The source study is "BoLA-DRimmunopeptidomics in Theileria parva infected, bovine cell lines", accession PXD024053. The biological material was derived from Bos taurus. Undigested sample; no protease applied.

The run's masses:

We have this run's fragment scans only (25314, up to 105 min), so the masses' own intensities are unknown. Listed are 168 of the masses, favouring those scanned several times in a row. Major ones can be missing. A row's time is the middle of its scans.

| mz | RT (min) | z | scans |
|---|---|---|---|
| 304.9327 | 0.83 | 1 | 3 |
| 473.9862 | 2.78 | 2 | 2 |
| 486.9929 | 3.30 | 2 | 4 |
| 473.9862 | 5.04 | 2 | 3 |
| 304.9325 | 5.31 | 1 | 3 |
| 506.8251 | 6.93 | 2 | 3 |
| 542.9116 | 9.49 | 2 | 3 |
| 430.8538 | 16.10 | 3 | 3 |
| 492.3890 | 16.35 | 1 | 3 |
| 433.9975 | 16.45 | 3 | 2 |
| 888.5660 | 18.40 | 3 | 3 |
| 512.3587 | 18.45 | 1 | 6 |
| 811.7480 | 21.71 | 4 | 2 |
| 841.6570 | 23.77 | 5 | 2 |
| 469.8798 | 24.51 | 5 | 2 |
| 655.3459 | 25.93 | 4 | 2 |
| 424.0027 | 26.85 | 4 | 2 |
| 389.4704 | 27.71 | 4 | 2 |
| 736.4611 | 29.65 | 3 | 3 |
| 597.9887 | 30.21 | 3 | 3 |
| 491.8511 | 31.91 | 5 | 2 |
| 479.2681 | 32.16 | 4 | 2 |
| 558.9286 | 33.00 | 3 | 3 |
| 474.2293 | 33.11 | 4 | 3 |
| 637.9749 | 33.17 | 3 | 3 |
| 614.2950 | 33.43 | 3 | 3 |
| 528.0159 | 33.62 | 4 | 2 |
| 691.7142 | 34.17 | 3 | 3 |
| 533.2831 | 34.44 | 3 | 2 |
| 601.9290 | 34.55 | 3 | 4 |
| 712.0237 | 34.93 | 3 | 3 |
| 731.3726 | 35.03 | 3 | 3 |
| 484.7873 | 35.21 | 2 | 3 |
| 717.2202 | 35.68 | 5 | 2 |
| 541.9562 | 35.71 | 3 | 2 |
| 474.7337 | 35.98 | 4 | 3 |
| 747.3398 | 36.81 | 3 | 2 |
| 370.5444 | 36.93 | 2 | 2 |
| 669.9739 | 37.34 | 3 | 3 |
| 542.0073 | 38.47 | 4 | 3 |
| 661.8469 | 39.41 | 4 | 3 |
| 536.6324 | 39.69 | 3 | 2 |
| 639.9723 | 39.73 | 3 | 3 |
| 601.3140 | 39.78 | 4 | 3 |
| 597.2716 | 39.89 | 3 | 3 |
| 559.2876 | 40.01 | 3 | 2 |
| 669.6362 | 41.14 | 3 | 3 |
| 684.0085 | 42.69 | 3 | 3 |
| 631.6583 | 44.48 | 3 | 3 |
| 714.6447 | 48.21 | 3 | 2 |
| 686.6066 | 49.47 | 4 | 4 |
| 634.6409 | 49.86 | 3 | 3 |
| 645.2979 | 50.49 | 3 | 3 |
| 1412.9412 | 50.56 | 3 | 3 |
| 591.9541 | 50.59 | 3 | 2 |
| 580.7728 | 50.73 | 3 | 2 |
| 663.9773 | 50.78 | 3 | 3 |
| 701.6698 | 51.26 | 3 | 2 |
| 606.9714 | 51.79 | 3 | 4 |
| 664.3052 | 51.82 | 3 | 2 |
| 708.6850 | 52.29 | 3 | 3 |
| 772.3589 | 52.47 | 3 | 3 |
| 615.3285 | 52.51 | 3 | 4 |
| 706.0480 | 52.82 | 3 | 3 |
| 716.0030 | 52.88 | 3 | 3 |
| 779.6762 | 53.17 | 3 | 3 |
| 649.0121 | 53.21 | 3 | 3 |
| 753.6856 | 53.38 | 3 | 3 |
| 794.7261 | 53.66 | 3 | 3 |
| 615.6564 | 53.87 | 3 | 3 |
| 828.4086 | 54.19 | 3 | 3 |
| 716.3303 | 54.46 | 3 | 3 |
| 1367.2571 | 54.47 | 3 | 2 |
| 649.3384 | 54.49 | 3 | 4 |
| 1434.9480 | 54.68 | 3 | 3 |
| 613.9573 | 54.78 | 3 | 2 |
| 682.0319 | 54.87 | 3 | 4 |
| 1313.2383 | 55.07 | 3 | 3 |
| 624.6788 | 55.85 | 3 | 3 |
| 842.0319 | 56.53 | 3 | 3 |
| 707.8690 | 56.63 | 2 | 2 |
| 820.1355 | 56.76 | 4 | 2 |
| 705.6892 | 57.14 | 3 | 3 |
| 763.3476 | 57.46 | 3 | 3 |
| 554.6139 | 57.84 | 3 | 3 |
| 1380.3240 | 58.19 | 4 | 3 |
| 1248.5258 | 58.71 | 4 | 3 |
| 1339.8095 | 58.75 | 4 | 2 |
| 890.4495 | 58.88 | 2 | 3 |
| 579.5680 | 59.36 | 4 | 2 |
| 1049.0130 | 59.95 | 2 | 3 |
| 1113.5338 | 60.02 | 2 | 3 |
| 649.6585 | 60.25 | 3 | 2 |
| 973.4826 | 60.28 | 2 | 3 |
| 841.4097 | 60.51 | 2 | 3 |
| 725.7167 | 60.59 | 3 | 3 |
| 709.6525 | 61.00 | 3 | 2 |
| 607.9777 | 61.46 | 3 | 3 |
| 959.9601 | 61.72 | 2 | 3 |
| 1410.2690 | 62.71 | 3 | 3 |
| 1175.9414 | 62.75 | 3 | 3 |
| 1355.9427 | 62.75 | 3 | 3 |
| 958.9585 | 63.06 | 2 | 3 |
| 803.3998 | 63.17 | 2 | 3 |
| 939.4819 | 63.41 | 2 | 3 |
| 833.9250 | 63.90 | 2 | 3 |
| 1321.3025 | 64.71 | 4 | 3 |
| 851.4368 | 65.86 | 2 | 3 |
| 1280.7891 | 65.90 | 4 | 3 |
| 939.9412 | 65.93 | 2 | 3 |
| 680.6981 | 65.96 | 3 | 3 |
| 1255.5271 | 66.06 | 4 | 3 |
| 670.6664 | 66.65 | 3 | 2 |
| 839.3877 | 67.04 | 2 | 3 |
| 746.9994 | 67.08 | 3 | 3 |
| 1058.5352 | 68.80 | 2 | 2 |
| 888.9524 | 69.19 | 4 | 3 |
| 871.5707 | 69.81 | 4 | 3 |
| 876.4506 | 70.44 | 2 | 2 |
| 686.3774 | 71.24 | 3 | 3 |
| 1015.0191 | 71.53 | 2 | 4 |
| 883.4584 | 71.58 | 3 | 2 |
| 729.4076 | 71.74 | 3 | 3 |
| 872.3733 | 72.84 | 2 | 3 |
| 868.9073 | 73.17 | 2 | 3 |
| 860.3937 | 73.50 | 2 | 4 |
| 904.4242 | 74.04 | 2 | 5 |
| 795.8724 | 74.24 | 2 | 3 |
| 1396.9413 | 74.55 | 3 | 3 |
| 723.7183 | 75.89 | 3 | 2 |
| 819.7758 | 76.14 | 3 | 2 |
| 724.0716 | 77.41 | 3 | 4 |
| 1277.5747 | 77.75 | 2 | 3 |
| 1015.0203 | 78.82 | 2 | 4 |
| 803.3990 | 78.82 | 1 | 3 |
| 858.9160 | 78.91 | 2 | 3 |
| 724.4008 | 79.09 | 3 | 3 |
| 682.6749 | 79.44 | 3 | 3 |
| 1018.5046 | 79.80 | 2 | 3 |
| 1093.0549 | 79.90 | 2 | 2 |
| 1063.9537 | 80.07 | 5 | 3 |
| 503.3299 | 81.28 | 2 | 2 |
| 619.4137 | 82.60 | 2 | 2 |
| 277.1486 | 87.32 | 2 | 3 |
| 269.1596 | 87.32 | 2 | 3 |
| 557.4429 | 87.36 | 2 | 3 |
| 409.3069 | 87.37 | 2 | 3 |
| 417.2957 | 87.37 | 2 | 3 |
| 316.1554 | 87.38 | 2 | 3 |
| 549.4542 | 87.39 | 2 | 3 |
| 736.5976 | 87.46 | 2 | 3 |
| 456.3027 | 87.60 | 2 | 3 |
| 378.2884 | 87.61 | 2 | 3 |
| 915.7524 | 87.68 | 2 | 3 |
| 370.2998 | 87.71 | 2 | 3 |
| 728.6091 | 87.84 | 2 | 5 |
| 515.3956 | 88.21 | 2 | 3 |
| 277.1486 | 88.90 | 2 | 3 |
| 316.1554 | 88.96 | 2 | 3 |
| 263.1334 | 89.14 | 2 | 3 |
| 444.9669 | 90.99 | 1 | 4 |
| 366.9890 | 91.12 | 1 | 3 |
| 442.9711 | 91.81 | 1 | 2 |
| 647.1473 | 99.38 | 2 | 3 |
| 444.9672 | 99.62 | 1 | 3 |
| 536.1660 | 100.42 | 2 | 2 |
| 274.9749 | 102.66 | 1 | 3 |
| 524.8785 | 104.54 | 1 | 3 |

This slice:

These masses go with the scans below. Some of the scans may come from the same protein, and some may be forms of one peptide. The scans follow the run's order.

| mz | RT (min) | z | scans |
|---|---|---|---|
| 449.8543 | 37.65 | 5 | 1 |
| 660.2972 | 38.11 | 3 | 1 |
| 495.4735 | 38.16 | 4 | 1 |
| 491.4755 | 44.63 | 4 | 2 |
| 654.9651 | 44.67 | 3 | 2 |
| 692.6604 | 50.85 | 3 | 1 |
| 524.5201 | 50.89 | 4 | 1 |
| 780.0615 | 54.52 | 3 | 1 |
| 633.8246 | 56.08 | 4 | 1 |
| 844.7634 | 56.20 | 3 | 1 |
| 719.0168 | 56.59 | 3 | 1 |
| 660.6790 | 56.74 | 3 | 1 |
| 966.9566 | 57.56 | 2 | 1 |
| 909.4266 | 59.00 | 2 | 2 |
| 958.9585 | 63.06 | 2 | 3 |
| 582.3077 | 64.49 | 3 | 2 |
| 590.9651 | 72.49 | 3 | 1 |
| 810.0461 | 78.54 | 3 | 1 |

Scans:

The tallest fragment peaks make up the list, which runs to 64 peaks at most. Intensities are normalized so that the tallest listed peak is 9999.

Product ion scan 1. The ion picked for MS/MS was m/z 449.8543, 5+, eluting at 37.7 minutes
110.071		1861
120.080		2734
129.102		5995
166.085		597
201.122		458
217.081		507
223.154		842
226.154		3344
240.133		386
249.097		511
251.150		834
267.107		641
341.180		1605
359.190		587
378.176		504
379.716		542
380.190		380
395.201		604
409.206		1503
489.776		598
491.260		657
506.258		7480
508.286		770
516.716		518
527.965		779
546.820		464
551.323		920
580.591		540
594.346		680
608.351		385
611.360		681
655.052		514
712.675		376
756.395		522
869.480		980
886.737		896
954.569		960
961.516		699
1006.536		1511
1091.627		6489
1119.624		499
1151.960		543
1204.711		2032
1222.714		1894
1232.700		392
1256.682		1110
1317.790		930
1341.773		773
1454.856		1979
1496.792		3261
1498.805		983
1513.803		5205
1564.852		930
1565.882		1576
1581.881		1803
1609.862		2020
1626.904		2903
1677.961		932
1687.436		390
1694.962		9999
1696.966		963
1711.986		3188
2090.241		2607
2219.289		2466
Proposed peptides:
  KEHIIHLERNKDLLPKDF: highly likely, 90%
Peak labels: 166.09 = y1, 409.21 = y3, 506.26 = y4, 869.48 = y14++, 395.20 = b3, 508.29 = b4, 379.72 = b6++, 1513.80 = b12, 1626.90 = b13, 240.13 = b2-H2O, 378.18 = b3-NH3, 491.26 = b4-NH3, 1496.79 = b12-NH3, 1609.86 = b13-NH3, 341.18 = internal PKD, 380.19 = internal EHI, 110.07 = immonium H, 120.08 = immonium F

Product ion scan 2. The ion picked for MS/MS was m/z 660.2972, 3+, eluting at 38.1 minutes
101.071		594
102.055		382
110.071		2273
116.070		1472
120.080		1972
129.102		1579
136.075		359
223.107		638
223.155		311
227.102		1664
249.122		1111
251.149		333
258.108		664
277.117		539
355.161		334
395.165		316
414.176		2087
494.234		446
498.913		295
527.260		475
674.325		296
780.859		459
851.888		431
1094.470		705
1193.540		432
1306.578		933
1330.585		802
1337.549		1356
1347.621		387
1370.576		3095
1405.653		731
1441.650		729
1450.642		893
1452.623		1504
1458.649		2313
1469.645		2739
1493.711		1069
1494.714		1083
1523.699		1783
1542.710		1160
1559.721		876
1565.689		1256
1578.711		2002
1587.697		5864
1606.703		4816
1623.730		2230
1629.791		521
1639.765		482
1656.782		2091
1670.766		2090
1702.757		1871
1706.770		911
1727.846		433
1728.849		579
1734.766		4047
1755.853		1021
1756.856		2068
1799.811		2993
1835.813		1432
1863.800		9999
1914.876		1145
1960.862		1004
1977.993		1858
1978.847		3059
Proposed peptides:
  FEHIFYRM[+15.9949]DDVHQEP: almost certain, 99%
Peak labels: 116.07 = y1, 1452.62 = y11, 1565.69 = y12, 1702.76 = y13, 851.89 = y13++, 277.12 = b2, 414.18 = b3, 527.26 = b4, 674.33 = b5, 1370.58 = b10, 1469.65 = b11, 1606.70 = b12, 1734.77 = b13, 1863.80 = b14, 227.10 = y2-H2O, 355.16 = y3-H2O, 1306.58 = b10-CH4SO, 1405.65 = b11-CH4SO, 1542.71 = b12-CH4SO, 1670.77 = b13-CH4SO, 1799.81 = b14-CH4SO, 249.12 = a2, 1441.65 = a11, 1578.71 = a12, 1706.77 = a13, 1835.81 = a14, 223.16 = internal HI-CO, 251.15 = internal HI, 258.11 = internal QE, 395.17 = internal HQE, 494.23 = internal VHQE, 101.07 = immonium Q, 102.06 = immonium E, 110.07 = immonium H, 120.08 = immonium F, 136.08 = immonium Y

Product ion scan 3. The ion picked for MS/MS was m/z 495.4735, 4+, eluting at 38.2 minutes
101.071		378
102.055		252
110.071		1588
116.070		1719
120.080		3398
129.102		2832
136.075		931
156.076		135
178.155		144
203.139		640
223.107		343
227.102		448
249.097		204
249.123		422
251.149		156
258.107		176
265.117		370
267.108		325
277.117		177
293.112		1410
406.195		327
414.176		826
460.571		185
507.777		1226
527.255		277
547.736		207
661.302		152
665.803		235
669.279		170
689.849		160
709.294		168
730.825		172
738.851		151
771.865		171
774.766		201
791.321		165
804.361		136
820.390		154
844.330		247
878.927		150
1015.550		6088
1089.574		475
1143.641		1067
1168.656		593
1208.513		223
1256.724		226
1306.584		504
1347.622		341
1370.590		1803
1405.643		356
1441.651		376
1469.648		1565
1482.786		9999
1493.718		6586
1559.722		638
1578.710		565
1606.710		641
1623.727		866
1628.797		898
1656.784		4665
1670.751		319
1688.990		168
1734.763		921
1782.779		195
Same neutral mass as scan 2, at another charge and at about the same time. Recurring here: scan 2's b2, b3, b4, b10, b11, b12, b13 and y1.
Proposed peptides:
  FEHIFYRM[+15.9949]DDVHQEP: almost certain, 99%
Peak labels: 116.07 = y1, 277.12 = b2, 414.18 = b3, 527.26 = b4, 1370.59 = b10, 1469.65 = b11, 1606.71 = b12, 1734.76 = b13, 227.10 = y2-H2O, 1306.58 = b10-CH4SO, 1405.64 = b11-CH4SO, 249.12 = a2, 1441.65 = a11, 1578.71 = a12, 101.07 = immonium Q, 102.06 = immonium E, 110.07 = immonium H, 120.08 = immonium F, 136.08 = immonium Y

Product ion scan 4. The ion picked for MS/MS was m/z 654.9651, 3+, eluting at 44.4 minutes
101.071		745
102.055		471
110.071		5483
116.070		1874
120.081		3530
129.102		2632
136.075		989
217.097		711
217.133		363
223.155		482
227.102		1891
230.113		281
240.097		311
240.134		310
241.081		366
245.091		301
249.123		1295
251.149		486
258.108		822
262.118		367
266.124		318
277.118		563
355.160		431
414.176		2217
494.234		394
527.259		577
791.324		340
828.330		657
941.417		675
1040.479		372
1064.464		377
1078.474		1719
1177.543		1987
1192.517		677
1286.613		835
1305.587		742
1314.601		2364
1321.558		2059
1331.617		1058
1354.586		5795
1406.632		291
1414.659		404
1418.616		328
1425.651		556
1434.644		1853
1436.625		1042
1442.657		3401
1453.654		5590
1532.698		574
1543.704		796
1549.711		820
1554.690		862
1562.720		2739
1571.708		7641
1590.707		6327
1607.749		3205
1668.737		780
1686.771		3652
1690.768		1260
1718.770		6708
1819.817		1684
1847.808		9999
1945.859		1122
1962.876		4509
Relative to scan 3, the neutral mass is about 15.99 Da lighter. Shared peaks include scan 3's b2, b3, b4 and y1. Shifted by that mass: scan 3's b10 to 1354.59, b11 to 1453.65, b12 to 1590.71, b13 to 1718.77.
Proposed peptides:
  FEHIFYRMDDVHQEP: almost certain, 99%
Peak labels: 116.07 = y1, 1436.63 = y11, 1549.71 = y12, 1686.77 = y13, 277.12 = b2, 414.18 = b3, 527.26 = b4, 1354.59 = b10, 1453.65 = b11, 1590.71 = b12, 1718.77 = b13, 1847.81 = b14, 227.10 = y2-H2O, 355.16 = y3-H2O, 1418.62 = y11-H2O, 249.12 = a2, 1425.65 = a11, 1562.72 = a12, 1690.77 = a13, 1819.82 = a14, 1962.88 = parent, 223.16 = internal HI-CO, 230.11 = internal QE-CO, 240.10 = internal QE-H2O, 251.15 = internal HI, 258.11 = internal QE, 266.12 = internal HQ, 494.23 = internal VHQE, 101.07 = immonium Q, 102.06 = immonium E, 110.07 = immonium H, 120.08 = immonium F, 136.08 = immonium Y

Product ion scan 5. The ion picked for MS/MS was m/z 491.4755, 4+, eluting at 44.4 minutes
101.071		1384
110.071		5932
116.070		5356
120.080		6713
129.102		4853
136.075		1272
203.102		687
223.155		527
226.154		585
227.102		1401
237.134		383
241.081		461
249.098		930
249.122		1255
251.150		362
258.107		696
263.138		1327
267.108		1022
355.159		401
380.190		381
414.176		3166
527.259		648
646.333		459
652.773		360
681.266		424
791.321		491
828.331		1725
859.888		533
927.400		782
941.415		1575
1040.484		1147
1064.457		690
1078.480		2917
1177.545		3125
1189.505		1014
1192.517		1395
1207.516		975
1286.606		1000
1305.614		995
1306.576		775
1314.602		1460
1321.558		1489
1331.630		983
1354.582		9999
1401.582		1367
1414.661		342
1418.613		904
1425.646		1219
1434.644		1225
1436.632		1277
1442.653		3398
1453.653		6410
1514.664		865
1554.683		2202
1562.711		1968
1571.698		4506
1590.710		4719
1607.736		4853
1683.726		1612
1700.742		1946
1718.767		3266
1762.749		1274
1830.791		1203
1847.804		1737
Same neutral mass as scan 4, at another charge and at about the same time. Recurring here: that scan's b4, b10, b11, b12, b13, b14, y1 and y11.
Proposed peptides:
  FEHIFYRMDDVHQEP: almost certain, 99%
Peak labels: 116.07 = y1, 1436.63 = y11, 414.18 = b3, 527.26 = b4, 1354.58 = b10, 1453.65 = b11, 1590.71 = b12, 1718.77 = b13, 859.89 = b13++, 1847.80 = b14, 227.10 = y2-H2O, 355.16 = y3-H2O, 1418.61 = y11-H2O, 1830.79 = b14-NH3, 249.12 = a2, 1562.71 = a12, 223.16 = internal HI-CO, 237.13 = internal VH, 249.10 = internal EH-H2O, 251.15 = internal HI, 258.11 = internal QE, 267.11 = internal EH, 380.19 = internal EHI, 101.07 = immonium Q, 110.07 = immonium H, 120.08 = immonium F, 136.08 = immonium Y

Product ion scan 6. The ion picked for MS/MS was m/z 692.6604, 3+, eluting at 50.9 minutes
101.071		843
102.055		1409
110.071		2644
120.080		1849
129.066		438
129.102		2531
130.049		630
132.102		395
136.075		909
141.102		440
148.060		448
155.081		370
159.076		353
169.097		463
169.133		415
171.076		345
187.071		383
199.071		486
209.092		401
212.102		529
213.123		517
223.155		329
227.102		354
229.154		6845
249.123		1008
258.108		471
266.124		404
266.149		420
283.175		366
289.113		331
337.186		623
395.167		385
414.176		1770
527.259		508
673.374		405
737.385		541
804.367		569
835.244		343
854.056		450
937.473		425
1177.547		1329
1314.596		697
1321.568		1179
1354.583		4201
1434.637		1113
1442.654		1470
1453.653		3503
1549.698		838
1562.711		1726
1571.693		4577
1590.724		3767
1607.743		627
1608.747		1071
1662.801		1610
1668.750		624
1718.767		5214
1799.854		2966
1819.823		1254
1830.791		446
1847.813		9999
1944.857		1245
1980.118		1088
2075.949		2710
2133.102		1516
Relative to scan 4, this peptide measures about 113.09 Da heavier. Recurring here: that scan's b3, b4, b10, b11, b12, b13 and b14. Shifted by that mass: scan 4's y1 to 229.15 (y2 here), y11 to 1549.70 (y12 here), y12 to 1662.80 (y13 here), y13 to 1799.85 (y14 here).
Proposed peptides:
  FEHIFYRMDDVHQEPL: almost certain, 99%
Peak labels: 132.10 = y1, 229.15 = y2, 1549.70 = y12, 1662.80 = y13, 1799.85 = y14, 414.18 = b3, 527.26 = b4, 1354.58 = b10, 1453.65 = b11, 1590.72 = b12, 1718.77 = b13, 1847.81 = b14, 1944.86 = b15, 1830.79 = b14-NH3, 249.12 = a2, 1562.71 = a12, 1819.82 = a14, 2075.95 = parent, 209.09 = internal EP-H2O, 227.10 = internal EP, 258.11 = internal QE, 266.12 = internal HQ, 395.17 = internal HQE, 101.07 = immonium Q, 102.06 = immonium E, 110.07 = immonium H, 120.08 = immonium F, 136.08 = immonium Y

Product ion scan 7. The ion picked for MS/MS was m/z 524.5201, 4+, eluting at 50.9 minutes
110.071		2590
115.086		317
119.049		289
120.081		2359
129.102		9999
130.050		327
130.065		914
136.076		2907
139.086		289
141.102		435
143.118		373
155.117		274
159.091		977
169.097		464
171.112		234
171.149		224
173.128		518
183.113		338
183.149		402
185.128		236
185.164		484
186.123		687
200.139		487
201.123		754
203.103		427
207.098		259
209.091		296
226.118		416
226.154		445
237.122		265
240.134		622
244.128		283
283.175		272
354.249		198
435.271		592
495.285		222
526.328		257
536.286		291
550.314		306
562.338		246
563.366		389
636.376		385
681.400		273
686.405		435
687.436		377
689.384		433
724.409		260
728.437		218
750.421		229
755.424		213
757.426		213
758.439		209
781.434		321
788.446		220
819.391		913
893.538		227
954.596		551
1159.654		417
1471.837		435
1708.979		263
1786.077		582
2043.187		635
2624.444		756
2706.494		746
Proposed peptides: unassigned

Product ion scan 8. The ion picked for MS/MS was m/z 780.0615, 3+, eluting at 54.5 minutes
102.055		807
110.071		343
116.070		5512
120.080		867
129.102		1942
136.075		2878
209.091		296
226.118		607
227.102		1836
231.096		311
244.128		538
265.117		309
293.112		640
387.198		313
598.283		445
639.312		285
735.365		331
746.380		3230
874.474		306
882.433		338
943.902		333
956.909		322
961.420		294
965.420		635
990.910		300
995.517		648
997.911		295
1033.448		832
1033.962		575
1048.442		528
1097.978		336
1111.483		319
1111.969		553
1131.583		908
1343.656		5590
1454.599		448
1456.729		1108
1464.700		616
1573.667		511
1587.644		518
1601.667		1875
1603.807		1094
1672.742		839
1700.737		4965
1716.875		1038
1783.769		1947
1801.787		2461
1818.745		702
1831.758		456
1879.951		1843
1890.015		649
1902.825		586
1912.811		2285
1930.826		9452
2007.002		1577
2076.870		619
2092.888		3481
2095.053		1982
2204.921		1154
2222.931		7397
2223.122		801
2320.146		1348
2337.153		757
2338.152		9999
Proposed peptides:
  DKSGAYLFLPDGEAKPYVPRD: almost certain, 99%
Peak labels: 387.20 = y3, 746.38 = y6, 874.47 = y7, 1131.58 = y10, 1343.66 = y12, 1456.73 = y13, 1603.81 = y14, 1716.88 = y15, 1879.95 = y16, 2095.05 = y19, 2223.12 = y20, 244.13 = b2, 735.37 = b7, 882.43 = b8, 995.52 = b9, 1464.70 = b14, 226.12 = b2-H2O, 227.10 = b2-NH3, 2338.15 = parent, 598.28 = internal PDGEAK, 102.06 = immonium E, 120.08 = immonium F, 136.08 = immonium Y

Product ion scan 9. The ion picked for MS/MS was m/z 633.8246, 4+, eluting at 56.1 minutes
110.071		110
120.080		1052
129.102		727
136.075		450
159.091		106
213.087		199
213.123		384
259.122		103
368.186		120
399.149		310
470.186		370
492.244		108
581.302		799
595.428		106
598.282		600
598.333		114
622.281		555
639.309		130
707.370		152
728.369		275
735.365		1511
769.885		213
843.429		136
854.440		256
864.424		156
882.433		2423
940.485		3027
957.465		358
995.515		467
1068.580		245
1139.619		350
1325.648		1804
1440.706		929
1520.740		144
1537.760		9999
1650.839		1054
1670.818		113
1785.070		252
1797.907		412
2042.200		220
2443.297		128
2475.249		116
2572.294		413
Compared with scan 8, the neutral mass is about 194.11 Da heavier. The peaks in common include that scan's b7, b8 and b9. Moved by the same mass: scan 8's y3 to 581.30 (y5 here), y6 to 940.49 (y8 here), y7 to 1068.58 (y9 here), y12 to 1537.76 (y14 here), y13 to 1650.84 (y15 here).
Proposed peptides:
  DKSGAYLFLPDGEAKPYVPRDPP: almost certain, 98%
Peak labels: 213.12 = y2, 581.30 = y5, 843.43 = y7, 940.49 = y8, 1068.58 = y9, 1139.62 = y10, 1440.71 = y13, 1537.76 = y14, 1650.84 = y15, 1797.91 = y16, 622.28 = b6, 735.37 = b7, 368.19 = b7++, 882.43 = b8, 995.52 = b9, 1520.74 = y14-NH3, 864.42 = b8-H2O, 707.37 = a7, 854.44 = a8, 213.09 = internal PD, 399.15 = internal PDGE, 470.19 = internal PDGEA, 598.28 = internal PDGEAK, 728.37 = internal PYVPRD, 120.08 = immonium F, 136.08 = immonium Y

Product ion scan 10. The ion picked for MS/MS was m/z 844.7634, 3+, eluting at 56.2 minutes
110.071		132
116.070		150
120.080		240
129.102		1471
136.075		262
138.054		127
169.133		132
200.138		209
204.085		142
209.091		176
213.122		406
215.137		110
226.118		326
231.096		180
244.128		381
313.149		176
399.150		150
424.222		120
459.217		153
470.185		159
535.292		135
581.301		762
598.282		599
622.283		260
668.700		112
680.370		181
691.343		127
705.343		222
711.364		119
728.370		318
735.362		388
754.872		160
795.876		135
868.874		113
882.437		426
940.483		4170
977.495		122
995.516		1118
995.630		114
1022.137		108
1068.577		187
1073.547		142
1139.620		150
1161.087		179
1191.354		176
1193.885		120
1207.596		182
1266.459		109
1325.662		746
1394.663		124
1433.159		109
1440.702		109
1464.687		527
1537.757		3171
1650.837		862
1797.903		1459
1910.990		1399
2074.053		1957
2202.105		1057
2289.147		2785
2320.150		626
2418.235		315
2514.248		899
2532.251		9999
The same neutral mass as scan 9, at another charge and at about the same time. Shared peaks include scan 9's y5, y8, y9, y10, y13, y14, y15 and y16.
Proposed peptides:
  DKSGAYLFLPDGEAKPYVPRDPP: almost certain, 99%
Peak labels: 116.07 = y1, 213.12 = y2, 581.30 = y5, 680.37 = y6, 940.48 = y8, 1068.58 = y9, 1139.62 = y10, 1440.70 = y13, 1537.76 = y14, 1650.84 = y15, 1797.90 = y16, 1910.99 = y17, 2074.05 = y18, 2202.11 = y20, 2289.15 = y21, 244.13 = b2, 459.22 = b5, 622.28 = b6, 735.36 = b7, 882.44 = b8, 995.52 = b9, 1207.60 = b11, 1464.69 = b14, 2320.15 = b21, 226.12 = b2-H2O, 313.15 = b3-H2O, 977.50 = b9-H2O, 2532.25 = parent, 200.14 = internal AK, 399.15 = internal PDGE, 424.22 = internal YLF, 470.19 = internal PDGEA, 598.28 = internal PDGEAK, 728.37 = internal PYVPRD, 120.08 = immonium F, 136.08 = immonium Y

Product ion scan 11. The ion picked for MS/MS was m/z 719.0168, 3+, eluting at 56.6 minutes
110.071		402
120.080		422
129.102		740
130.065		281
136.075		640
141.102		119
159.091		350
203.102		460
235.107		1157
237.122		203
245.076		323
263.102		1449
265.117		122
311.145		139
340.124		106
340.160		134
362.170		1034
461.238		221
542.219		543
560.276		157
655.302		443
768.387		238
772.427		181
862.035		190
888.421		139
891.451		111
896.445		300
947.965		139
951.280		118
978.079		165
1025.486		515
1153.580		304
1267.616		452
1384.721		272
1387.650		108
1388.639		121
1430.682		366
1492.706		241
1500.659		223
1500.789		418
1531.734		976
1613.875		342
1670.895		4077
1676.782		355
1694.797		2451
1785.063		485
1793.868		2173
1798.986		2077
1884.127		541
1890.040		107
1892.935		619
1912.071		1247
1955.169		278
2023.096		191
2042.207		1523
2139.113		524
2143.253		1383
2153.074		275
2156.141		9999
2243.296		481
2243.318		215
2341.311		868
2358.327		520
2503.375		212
Proposed peptides:
  DFVVYTYNKEGALISDHPS: almost certain, 99%
Peak labels: 203.10 = y2, 340.16 = y3, 542.22 = y5, 655.30 = y6, 768.39 = y7, 896.45 = y9, 1025.49 = y10, 1153.58 = y11, 1267.62 = y12, 1430.68 = y13, 1531.73 = y14, 1694.80 = y15, 1793.87 = y16, 1892.94 = y17, 263.10 = b2, 362.17 = b3, 461.24 = b4, 1387.65 = b12, 1676.78 = y15-H2O, 235.11 = a2, 340.12 = internal SDH, 110.07 = immonium H, 120.08 = immonium F, 136.08 = immonium Y
Further peaks fit a co-eluting peptide: DELKGIMVRNIDLVAQRGE/3 at m/z 719.39, with 245.08 = b2, 560.28 = y5, 772.43 = y7, 1384.72 = b12, 1500.79 = y13, 1613.88 = y14, 1670.90 = y15, 1798.99 = y16, 1912.07 = y17

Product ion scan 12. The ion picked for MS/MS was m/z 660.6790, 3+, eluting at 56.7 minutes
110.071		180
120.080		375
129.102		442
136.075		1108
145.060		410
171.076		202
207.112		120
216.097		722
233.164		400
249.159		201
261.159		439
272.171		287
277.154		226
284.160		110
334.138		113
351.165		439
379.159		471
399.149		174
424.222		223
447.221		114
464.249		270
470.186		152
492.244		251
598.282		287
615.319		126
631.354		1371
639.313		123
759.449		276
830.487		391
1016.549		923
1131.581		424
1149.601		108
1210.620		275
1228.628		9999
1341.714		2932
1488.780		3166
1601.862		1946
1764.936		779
Proposed peptides:
  SGAYLFLPDGEAKPYVPR: almost certain, 99%
Peak labels: 272.17 = y2, 631.35 = y5, 759.45 = y6, 830.49 = y7, 1016.55 = y9, 1131.58 = y10, 1228.63 = y11, 1341.71 = y12, 1488.78 = y13, 1601.86 = y14, 1764.94 = y15, 145.06 = b2, 216.10 = b3, 379.16 = b4, 492.24 = b5, 639.31 = b6, 1210.62 = y11-H2O, 351.17 = a4, 464.25 = a5, 233.16 = internal LF-CO, 249.16 = internal YL-CO, 261.16 = internal LF, 277.15 = internal YL, 399.15 = internal PDGE, 424.22 = internal YLF, 470.19 = internal PDGEA, 598.28 = internal PDGEAK, 120.08 = immonium F, 136.08 = immonium Y

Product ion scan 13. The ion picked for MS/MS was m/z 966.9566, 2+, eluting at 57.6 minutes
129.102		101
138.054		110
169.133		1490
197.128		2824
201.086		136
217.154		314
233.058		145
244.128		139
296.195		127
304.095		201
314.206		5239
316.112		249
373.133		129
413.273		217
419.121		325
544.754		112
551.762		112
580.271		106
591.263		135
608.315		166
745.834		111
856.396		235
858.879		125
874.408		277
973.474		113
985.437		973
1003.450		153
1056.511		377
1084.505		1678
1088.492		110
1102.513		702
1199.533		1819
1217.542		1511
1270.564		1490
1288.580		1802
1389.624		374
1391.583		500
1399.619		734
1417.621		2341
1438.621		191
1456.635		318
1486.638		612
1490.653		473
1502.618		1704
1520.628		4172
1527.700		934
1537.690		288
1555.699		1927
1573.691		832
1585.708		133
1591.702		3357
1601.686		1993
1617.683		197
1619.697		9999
Proposed peptides:
  EPGSRVTM[+15.9949]EVDAECVPVV: almost certain, 98%
Peak labels: 217.15 = y2, 314.21 = y3, 413.27 = y4, 874.41 = b8, 1003.45 = b9, 1102.51 = b10, 551.76 = b10++, 1217.54 = b11, 1288.58 = b12, 1417.62 = b13, 1520.63 = b14, 1619.70 = b15, 858.88 = b16++, 296.20 = y3-H2O, 608.32 = b6-H2O, 856.40 = b8-H2O, 985.44 = b9-H2O, 1084.51 = b10-H2O, 1199.53 = b11-H2O, 1270.56 = b12-H2O, 1399.62 = b13-H2O, 1456.64 = b14-CH4SO, 1502.62 = b14-H2O, 1555.70 = b15-CH4SO, 1601.69 = b15-H2O, 1389.62 = a13, 1591.70 = a15, 169.13 = internal VP-CO, 197.13 = internal VP, 201.09 = internal AE, 233.06 = internal EC, 304.10 = internal AEC, 316.11 = internal DAE, 419.12 = internal DAEC

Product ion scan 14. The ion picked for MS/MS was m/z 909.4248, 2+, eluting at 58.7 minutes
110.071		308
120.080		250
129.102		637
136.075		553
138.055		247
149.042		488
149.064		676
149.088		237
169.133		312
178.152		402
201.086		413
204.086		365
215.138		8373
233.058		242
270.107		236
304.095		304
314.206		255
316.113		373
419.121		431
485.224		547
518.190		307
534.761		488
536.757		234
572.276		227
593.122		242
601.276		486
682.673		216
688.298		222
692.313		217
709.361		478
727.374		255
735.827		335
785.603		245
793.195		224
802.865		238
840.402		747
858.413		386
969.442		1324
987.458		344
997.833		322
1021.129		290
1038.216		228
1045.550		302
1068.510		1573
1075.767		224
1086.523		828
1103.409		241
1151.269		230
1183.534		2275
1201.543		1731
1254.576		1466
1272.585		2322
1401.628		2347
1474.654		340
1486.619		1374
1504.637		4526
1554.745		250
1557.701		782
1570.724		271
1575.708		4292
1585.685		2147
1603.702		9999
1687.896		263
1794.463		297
Proposed peptides:
  EPGSRVTMEVDAECVPV: almost certain, 99%
Peak labels: 215.14 = y2, 314.21 = y3, 727.37 = b7, 858.41 = b8, 987.46 = b9, 1086.52 = b10, 1201.54 = b11, 601.28 = b11++, 1272.59 = b12, 1401.63 = b13, 1504.64 = b14, 1603.70 = b15, 709.36 = b7-H2O, 840.40 = b8-H2O, 969.44 = b9-H2O, 485.22 = b9-H2O++, 1068.51 = b10-H2O, 534.76 = b10-H2O++, 1183.53 = b11-H2O, 1254.58 = b12-H2O, 692.31 = b13-H2O++, 1486.62 = b14-H2O, 1585.69 = b15-H2O, 1575.71 = a15, 201.09 = internal AE, 233.06 = internal EC, 304.10 = internal AEC, 316.11 = internal DAE, 419.12 = internal DAEC

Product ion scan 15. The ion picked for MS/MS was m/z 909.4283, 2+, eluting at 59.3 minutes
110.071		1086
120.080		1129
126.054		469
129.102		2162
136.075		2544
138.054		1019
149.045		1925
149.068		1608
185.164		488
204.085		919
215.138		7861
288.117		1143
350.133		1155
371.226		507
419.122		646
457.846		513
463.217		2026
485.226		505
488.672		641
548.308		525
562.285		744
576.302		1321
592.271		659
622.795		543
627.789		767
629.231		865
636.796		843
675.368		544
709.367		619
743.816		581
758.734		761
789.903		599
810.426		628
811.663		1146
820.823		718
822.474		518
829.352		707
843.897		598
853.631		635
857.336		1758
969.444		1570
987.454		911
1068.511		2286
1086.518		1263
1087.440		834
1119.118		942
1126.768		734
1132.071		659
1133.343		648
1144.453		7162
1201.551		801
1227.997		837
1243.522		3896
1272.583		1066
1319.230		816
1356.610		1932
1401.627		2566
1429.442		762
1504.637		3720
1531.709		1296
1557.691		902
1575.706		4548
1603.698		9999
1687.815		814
The same precursor as scan 14. The peaks in common include scan 14's b9, b10, b11, b12, b13, b14, b15 and y2.
Proposed peptides:
  EPGSRVTMEVDAECVPV: highly likely, 90%
Peak labels: 215.14 = y2, 987.45 = b9, 1086.52 = b10, 1201.55 = b11, 1272.58 = b12, 636.80 = b12++, 1401.63 = b13, 1504.64 = b14, 1603.70 = b15, 709.37 = b7-H2O, 969.44 = b9-H2O, 485.23 = b9-H2O++, 1068.51 = b10-H2O, 592.27 = b11-H2O++, 627.79 = b12-H2O++, 743.82 = b14-H2O++, 1575.71 = a15, 419.12 = internal DAEC

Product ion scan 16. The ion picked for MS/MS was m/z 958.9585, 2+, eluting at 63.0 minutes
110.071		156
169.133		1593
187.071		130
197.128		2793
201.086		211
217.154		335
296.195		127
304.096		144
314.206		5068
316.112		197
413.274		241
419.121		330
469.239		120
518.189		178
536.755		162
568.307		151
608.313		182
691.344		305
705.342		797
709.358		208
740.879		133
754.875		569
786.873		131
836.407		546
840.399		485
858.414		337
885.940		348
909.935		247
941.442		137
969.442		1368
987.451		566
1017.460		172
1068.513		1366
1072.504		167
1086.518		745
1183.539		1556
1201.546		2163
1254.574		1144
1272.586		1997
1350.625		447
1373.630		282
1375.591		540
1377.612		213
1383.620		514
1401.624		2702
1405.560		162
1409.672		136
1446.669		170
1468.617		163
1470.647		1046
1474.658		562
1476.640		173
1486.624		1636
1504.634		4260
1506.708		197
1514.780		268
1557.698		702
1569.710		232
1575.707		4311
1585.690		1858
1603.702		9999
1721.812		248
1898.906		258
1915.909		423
Relative to scan 13, this peptide measures about 16.00 Da lighter. Recurring here: scan 13's y2, y3 and y4. Shifted by that mass: that scan's b8 to 858.41, b9 to 987.45, b10 to 1086.52, b11 to 1201.55, b12 to 1272.59.
Proposed peptides:
  EPGSRVTMEVDAECVPVV: almost certain, 99%
Peak labels: 217.15 = y2, 314.21 = y3, 413.27 = y4, 858.41 = b8, 987.45 = b9, 1086.52 = b10, 1201.55 = b11, 1272.59 = b12, 1401.62 = b13, 1504.63 = b14, 1603.70 = b15, 296.20 = y3-H2O, 608.31 = b6-H2O, 709.36 = b7-H2O, 840.40 = b8-H2O, 969.44 = b9-H2O, 1068.51 = b10-H2O, 1183.54 = b11-H2O, 1254.57 = b12-H2O, 1383.62 = b13-H2O, 1486.62 = b14-H2O, 1585.69 = b15-H2O, 1373.63 = a13, 1476.64 = a14, 1575.71 = a15, 187.07 = internal DA, 201.09 = internal AE, 304.10 = internal AEC, 316.11 = internal DAE, 419.12 = internal DAEC
Further peaks fit a co-eluting peptide: VPSQGVFSVAENGHVYVE/2 at m/z 959.47, with 197.13 = b2, 469.24 = b5, 568.31 = b6, 1017.46 = y9, 1350.63 = y12, 1409.67 = b14, 1506.71 = y14, 1721.81 = y16

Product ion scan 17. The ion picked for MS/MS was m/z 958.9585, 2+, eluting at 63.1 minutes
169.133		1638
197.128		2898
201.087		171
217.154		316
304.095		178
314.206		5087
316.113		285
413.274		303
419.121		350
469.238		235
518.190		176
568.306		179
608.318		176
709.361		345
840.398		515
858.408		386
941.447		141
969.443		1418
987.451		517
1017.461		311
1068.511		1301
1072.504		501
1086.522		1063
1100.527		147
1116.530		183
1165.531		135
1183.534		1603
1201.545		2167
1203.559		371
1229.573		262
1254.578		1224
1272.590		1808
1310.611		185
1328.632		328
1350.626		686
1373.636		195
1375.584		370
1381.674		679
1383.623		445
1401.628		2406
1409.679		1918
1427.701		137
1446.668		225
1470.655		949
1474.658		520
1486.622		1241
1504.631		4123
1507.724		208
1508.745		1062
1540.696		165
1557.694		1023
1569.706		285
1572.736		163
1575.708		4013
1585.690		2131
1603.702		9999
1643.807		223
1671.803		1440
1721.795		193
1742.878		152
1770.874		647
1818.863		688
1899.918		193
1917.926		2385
The same precursor as scan 16 and at about the same time. The peaks in common include scan 16's b11, b12, b13, b14, b15, y2, y3 and y4.
Proposed peptides:
  EPGSRVTMEVDAECVPVV: almost certain, 99%
Peak labels: 217.15 = y2, 314.21 = y3, 413.27 = y4, 858.41 = b8, 987.45 = b9, 1086.52 = b10, 1201.55 = b11, 1272.59 = b12, 1401.63 = b13, 1504.63 = b14, 1603.70 = b15, 608.32 = b6-H2O, 709.36 = b7-H2O, 840.40 = b8-H2O, 969.44 = b9-H2O, 1068.51 = b10-H2O, 1183.53 = b11-H2O, 1254.58 = b12-H2O, 1383.62 = b13-H2O, 1486.62 = b14-H2O, 1585.69 = b15-H2O, 1373.64 = a13, 1575.71 = a15, 201.09 = internal AE, 304.10 = internal AEC, 316.11 = internal DAE, 419.12 = internal DAEC
Further peaks fit a co-eluting peptide: VPSQGVFSVAENGHVYVE/2 at m/z 959.47, with 197.13 = b2, 469.24 = b5, 568.31 = b6, 1017.46 = y9, 1116.53 = y10, 1203.56 = y11, 1350.63 = y12, 1409.68 = b14, 1508.75 = b15, 1671.80 = b16, 1721.80 = y16, 1770.87 = b17, 1818.86 = y17

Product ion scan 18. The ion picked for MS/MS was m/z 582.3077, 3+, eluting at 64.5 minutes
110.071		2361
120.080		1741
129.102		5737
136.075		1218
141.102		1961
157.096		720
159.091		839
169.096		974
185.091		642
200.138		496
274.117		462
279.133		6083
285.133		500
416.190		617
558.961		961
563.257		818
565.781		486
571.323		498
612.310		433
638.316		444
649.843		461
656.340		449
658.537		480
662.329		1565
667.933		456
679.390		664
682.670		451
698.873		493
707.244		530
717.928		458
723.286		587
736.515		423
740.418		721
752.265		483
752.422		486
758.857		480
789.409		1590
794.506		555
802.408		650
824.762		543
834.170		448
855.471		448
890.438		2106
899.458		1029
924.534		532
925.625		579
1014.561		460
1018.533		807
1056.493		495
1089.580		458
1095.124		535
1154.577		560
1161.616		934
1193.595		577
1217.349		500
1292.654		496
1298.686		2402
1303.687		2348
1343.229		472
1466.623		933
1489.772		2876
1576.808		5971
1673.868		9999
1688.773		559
Proposed peptides:
  APSWTLAKDIVFHPY: almost certain, 99%
Peak labels: 279.13 = y2, 416.19 = y3, 563.26 = y4, 662.33 = y5, 890.44 = y7, 1018.53 = y8, 1089.58 = y9, 1303.69 = y11, 1489.77 = y12, 1576.81 = y13, 1673.87 = y14, 169.10 = b2, 656.34 = b6, 855.47 = b8, 141.10 = a2, 157.10 = internal PS-CO, 185.09 = internal PS, 200.14 = internal AK, 274.12 = internal SW, 285.13 = internal FH, 110.07 = immonium H, 120.08 = immonium F, 136.08 = immonium Y, 159.09 = immonium W

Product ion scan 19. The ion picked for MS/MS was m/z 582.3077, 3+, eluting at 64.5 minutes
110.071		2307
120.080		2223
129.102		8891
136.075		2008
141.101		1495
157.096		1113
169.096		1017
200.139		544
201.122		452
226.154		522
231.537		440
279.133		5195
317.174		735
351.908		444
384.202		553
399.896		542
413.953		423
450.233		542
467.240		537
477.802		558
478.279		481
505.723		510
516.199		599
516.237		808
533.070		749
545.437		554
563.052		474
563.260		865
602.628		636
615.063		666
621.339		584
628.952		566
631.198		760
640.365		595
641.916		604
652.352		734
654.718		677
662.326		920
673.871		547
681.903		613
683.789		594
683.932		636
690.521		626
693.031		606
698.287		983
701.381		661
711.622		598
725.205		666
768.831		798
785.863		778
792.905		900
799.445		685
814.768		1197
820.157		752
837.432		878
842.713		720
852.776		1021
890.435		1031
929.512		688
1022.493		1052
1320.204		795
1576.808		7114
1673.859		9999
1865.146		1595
The same precursor as scan 18 and at about the same time. The peaks in common include scan 18's b2, y2, y4, y5, y7, y13 and y14.
Proposed peptides:
  APSWTLAKDIVFHPY: almost certain, 99%
Peak labels: 279.13 = y2, 563.26 = y4, 662.33 = y5, 890.44 = y7, 652.35 = y11++, 1576.81 = y13, 1673.86 = y14, 837.43 = y14++, 169.10 = b2, 141.10 = a2, 200.14 = internal AK, 384.20 = internal VFH, 110.07 = immonium H, 120.08 = immonium F, 136.08 = immonium Y

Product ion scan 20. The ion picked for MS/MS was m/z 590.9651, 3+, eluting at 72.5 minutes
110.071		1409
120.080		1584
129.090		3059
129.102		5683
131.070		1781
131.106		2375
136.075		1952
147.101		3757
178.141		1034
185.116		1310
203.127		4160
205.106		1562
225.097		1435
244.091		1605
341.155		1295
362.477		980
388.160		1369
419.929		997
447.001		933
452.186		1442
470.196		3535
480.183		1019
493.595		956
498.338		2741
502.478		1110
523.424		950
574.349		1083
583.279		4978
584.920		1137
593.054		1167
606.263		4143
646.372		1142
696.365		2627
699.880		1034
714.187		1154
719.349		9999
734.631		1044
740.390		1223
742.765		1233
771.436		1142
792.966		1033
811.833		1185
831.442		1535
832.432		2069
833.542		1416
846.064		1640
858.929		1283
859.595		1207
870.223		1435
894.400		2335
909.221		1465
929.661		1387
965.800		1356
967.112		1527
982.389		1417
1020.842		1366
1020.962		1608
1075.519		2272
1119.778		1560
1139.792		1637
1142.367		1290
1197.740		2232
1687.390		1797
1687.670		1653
Proposed peptides:
  SHYFALIDQLIEGHQ: almost certain, 99%
Peak labels: 341.16 = y3, 470.20 = y4, 583.28 = y5, 696.37 = y6, 225.10 = b2, 388.16 = b3, 606.26 = b5, 719.35 = b6, 832.43 = b7, 1075.52 = b9, 452.19 = y4-H2O, 110.07 = immonium H, 120.08 = immonium F, 136.08 = immonium Y

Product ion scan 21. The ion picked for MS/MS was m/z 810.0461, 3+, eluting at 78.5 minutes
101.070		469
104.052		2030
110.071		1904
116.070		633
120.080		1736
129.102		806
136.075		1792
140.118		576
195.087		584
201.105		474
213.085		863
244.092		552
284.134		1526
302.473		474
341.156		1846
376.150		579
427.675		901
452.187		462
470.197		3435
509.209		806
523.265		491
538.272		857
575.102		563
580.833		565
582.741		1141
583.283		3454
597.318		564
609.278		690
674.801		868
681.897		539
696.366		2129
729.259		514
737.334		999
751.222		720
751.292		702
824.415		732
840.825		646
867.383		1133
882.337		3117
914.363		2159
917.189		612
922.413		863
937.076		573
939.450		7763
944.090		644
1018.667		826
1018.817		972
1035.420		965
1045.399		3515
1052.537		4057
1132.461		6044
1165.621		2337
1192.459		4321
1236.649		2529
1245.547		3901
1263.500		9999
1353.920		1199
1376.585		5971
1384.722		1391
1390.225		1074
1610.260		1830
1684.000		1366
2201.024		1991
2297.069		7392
Against scan 20, the neutral mass is about 657.24 Da heavier. The peaks in common include scan 20's y3, y4, y5 and y6. Shifted by that mass: that scan's b2 to 882.34 (b8 here), b3 to 1045.40 (b9 here), b5 to 1263.50 (b11 here), b6 to 1376.59 (b12 here).
Proposed peptides:
  MPDEANSHYFALIDQLIEGHQ: almost certain, 99%
Peak labels: 284.13 = y2, 341.16 = y3, 470.20 = y4, 583.28 = y5, 696.37 = y6, 824.42 = y7, 939.45 = y8, 1052.54 = y9, 1165.62 = y10, 1236.65 = y11, 2297.07 = y20, 882.34 = b8, 1045.40 = b9, 1192.46 = b10, 1263.50 = b11, 1376.59 = b12, 452.19 = y4-H2O, 922.41 = y8-NH3, 201.11 = a2, 195.09 = internal GH, 213.09 = internal PD, 244.09 = internal DQ, 101.07 = immonium Q, 104.05 = immonium M, 110.07 = immonium H, 120.08 = immonium F, 136.08 = immonium Y

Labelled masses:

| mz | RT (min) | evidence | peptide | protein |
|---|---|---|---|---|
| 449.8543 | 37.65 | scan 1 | KEHIIHLERNKDLLPKDF | ADAM9 |
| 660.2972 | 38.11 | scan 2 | FEHIFYRM[+15.9949]DDVHQEP | ADAM9 |
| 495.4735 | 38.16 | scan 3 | FEHIFYRM[+15.9949]DDVHQEP | ADAM9 |
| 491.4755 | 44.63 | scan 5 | FEHIFYRMDDVHQEP | ADAM9 |
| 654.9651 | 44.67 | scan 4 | FEHIFYRMDDVHQEP | ADAM9 |
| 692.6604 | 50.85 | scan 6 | FEHIFYRMDDVHQEPL | ADAM9 |
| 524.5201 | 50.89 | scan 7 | unassigned | - |
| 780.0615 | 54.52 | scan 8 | DKSGAYLFLPDGEAKPYVPRD | MAN2A2 |
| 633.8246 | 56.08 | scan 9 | DKSGAYLFLPDGEAKPYVPRDPP | MAN2A2 |
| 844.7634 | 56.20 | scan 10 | DKSGAYLFLPDGEAKPYVPRDPP | MAN2A2 |
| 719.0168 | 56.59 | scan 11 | DFVVYTYNKEGALISDHPS | ADAM9 |
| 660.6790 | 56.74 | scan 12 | SGAYLFLPDGEAKPYVPR | MAN2A2 |
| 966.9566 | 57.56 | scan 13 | EPGSRVTM[+15.9949]EVDAECVPVV | LGALS3BP |
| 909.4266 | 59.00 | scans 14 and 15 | EPGSRVTMEVDAECVPV | LGALS3BP |
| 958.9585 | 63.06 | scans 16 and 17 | EPGSRVTMEVDAECVPVV | LGALS3BP |
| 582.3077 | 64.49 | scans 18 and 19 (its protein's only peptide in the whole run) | APSWTLAKDIVFHPY | TRPM7 (rests on one peptide) |
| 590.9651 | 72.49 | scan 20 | SHYFALIDQLIEGHQ | MAN2A2 |
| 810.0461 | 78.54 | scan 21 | MPDEANSHYFALIDQLIEGHQ | MAN2A2 |

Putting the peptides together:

- Scans 1, 2, 3, 4, 5, 6 and 11: 4 peptides of ADAM metallopeptidase domain 9 (ADAM9, A0ABI0NXJ6). These scans cover residues 102-136 and 185-200 of its 848 residues.
- Scans 8, 9, 10, 12, 20 and 21: 5 peptides of Alpha-mannosidase (MAN2A2, E1BGJ4). These scans cover residues 312-332 and 869-891 of its 1210 residues.
- Scans 13, 14, 15, 16 and 17: 2 peptides of Galectin-3-binding protein (LGALS3BP, A7E3W2). These scans cover residues 188-205 of its 555 residues.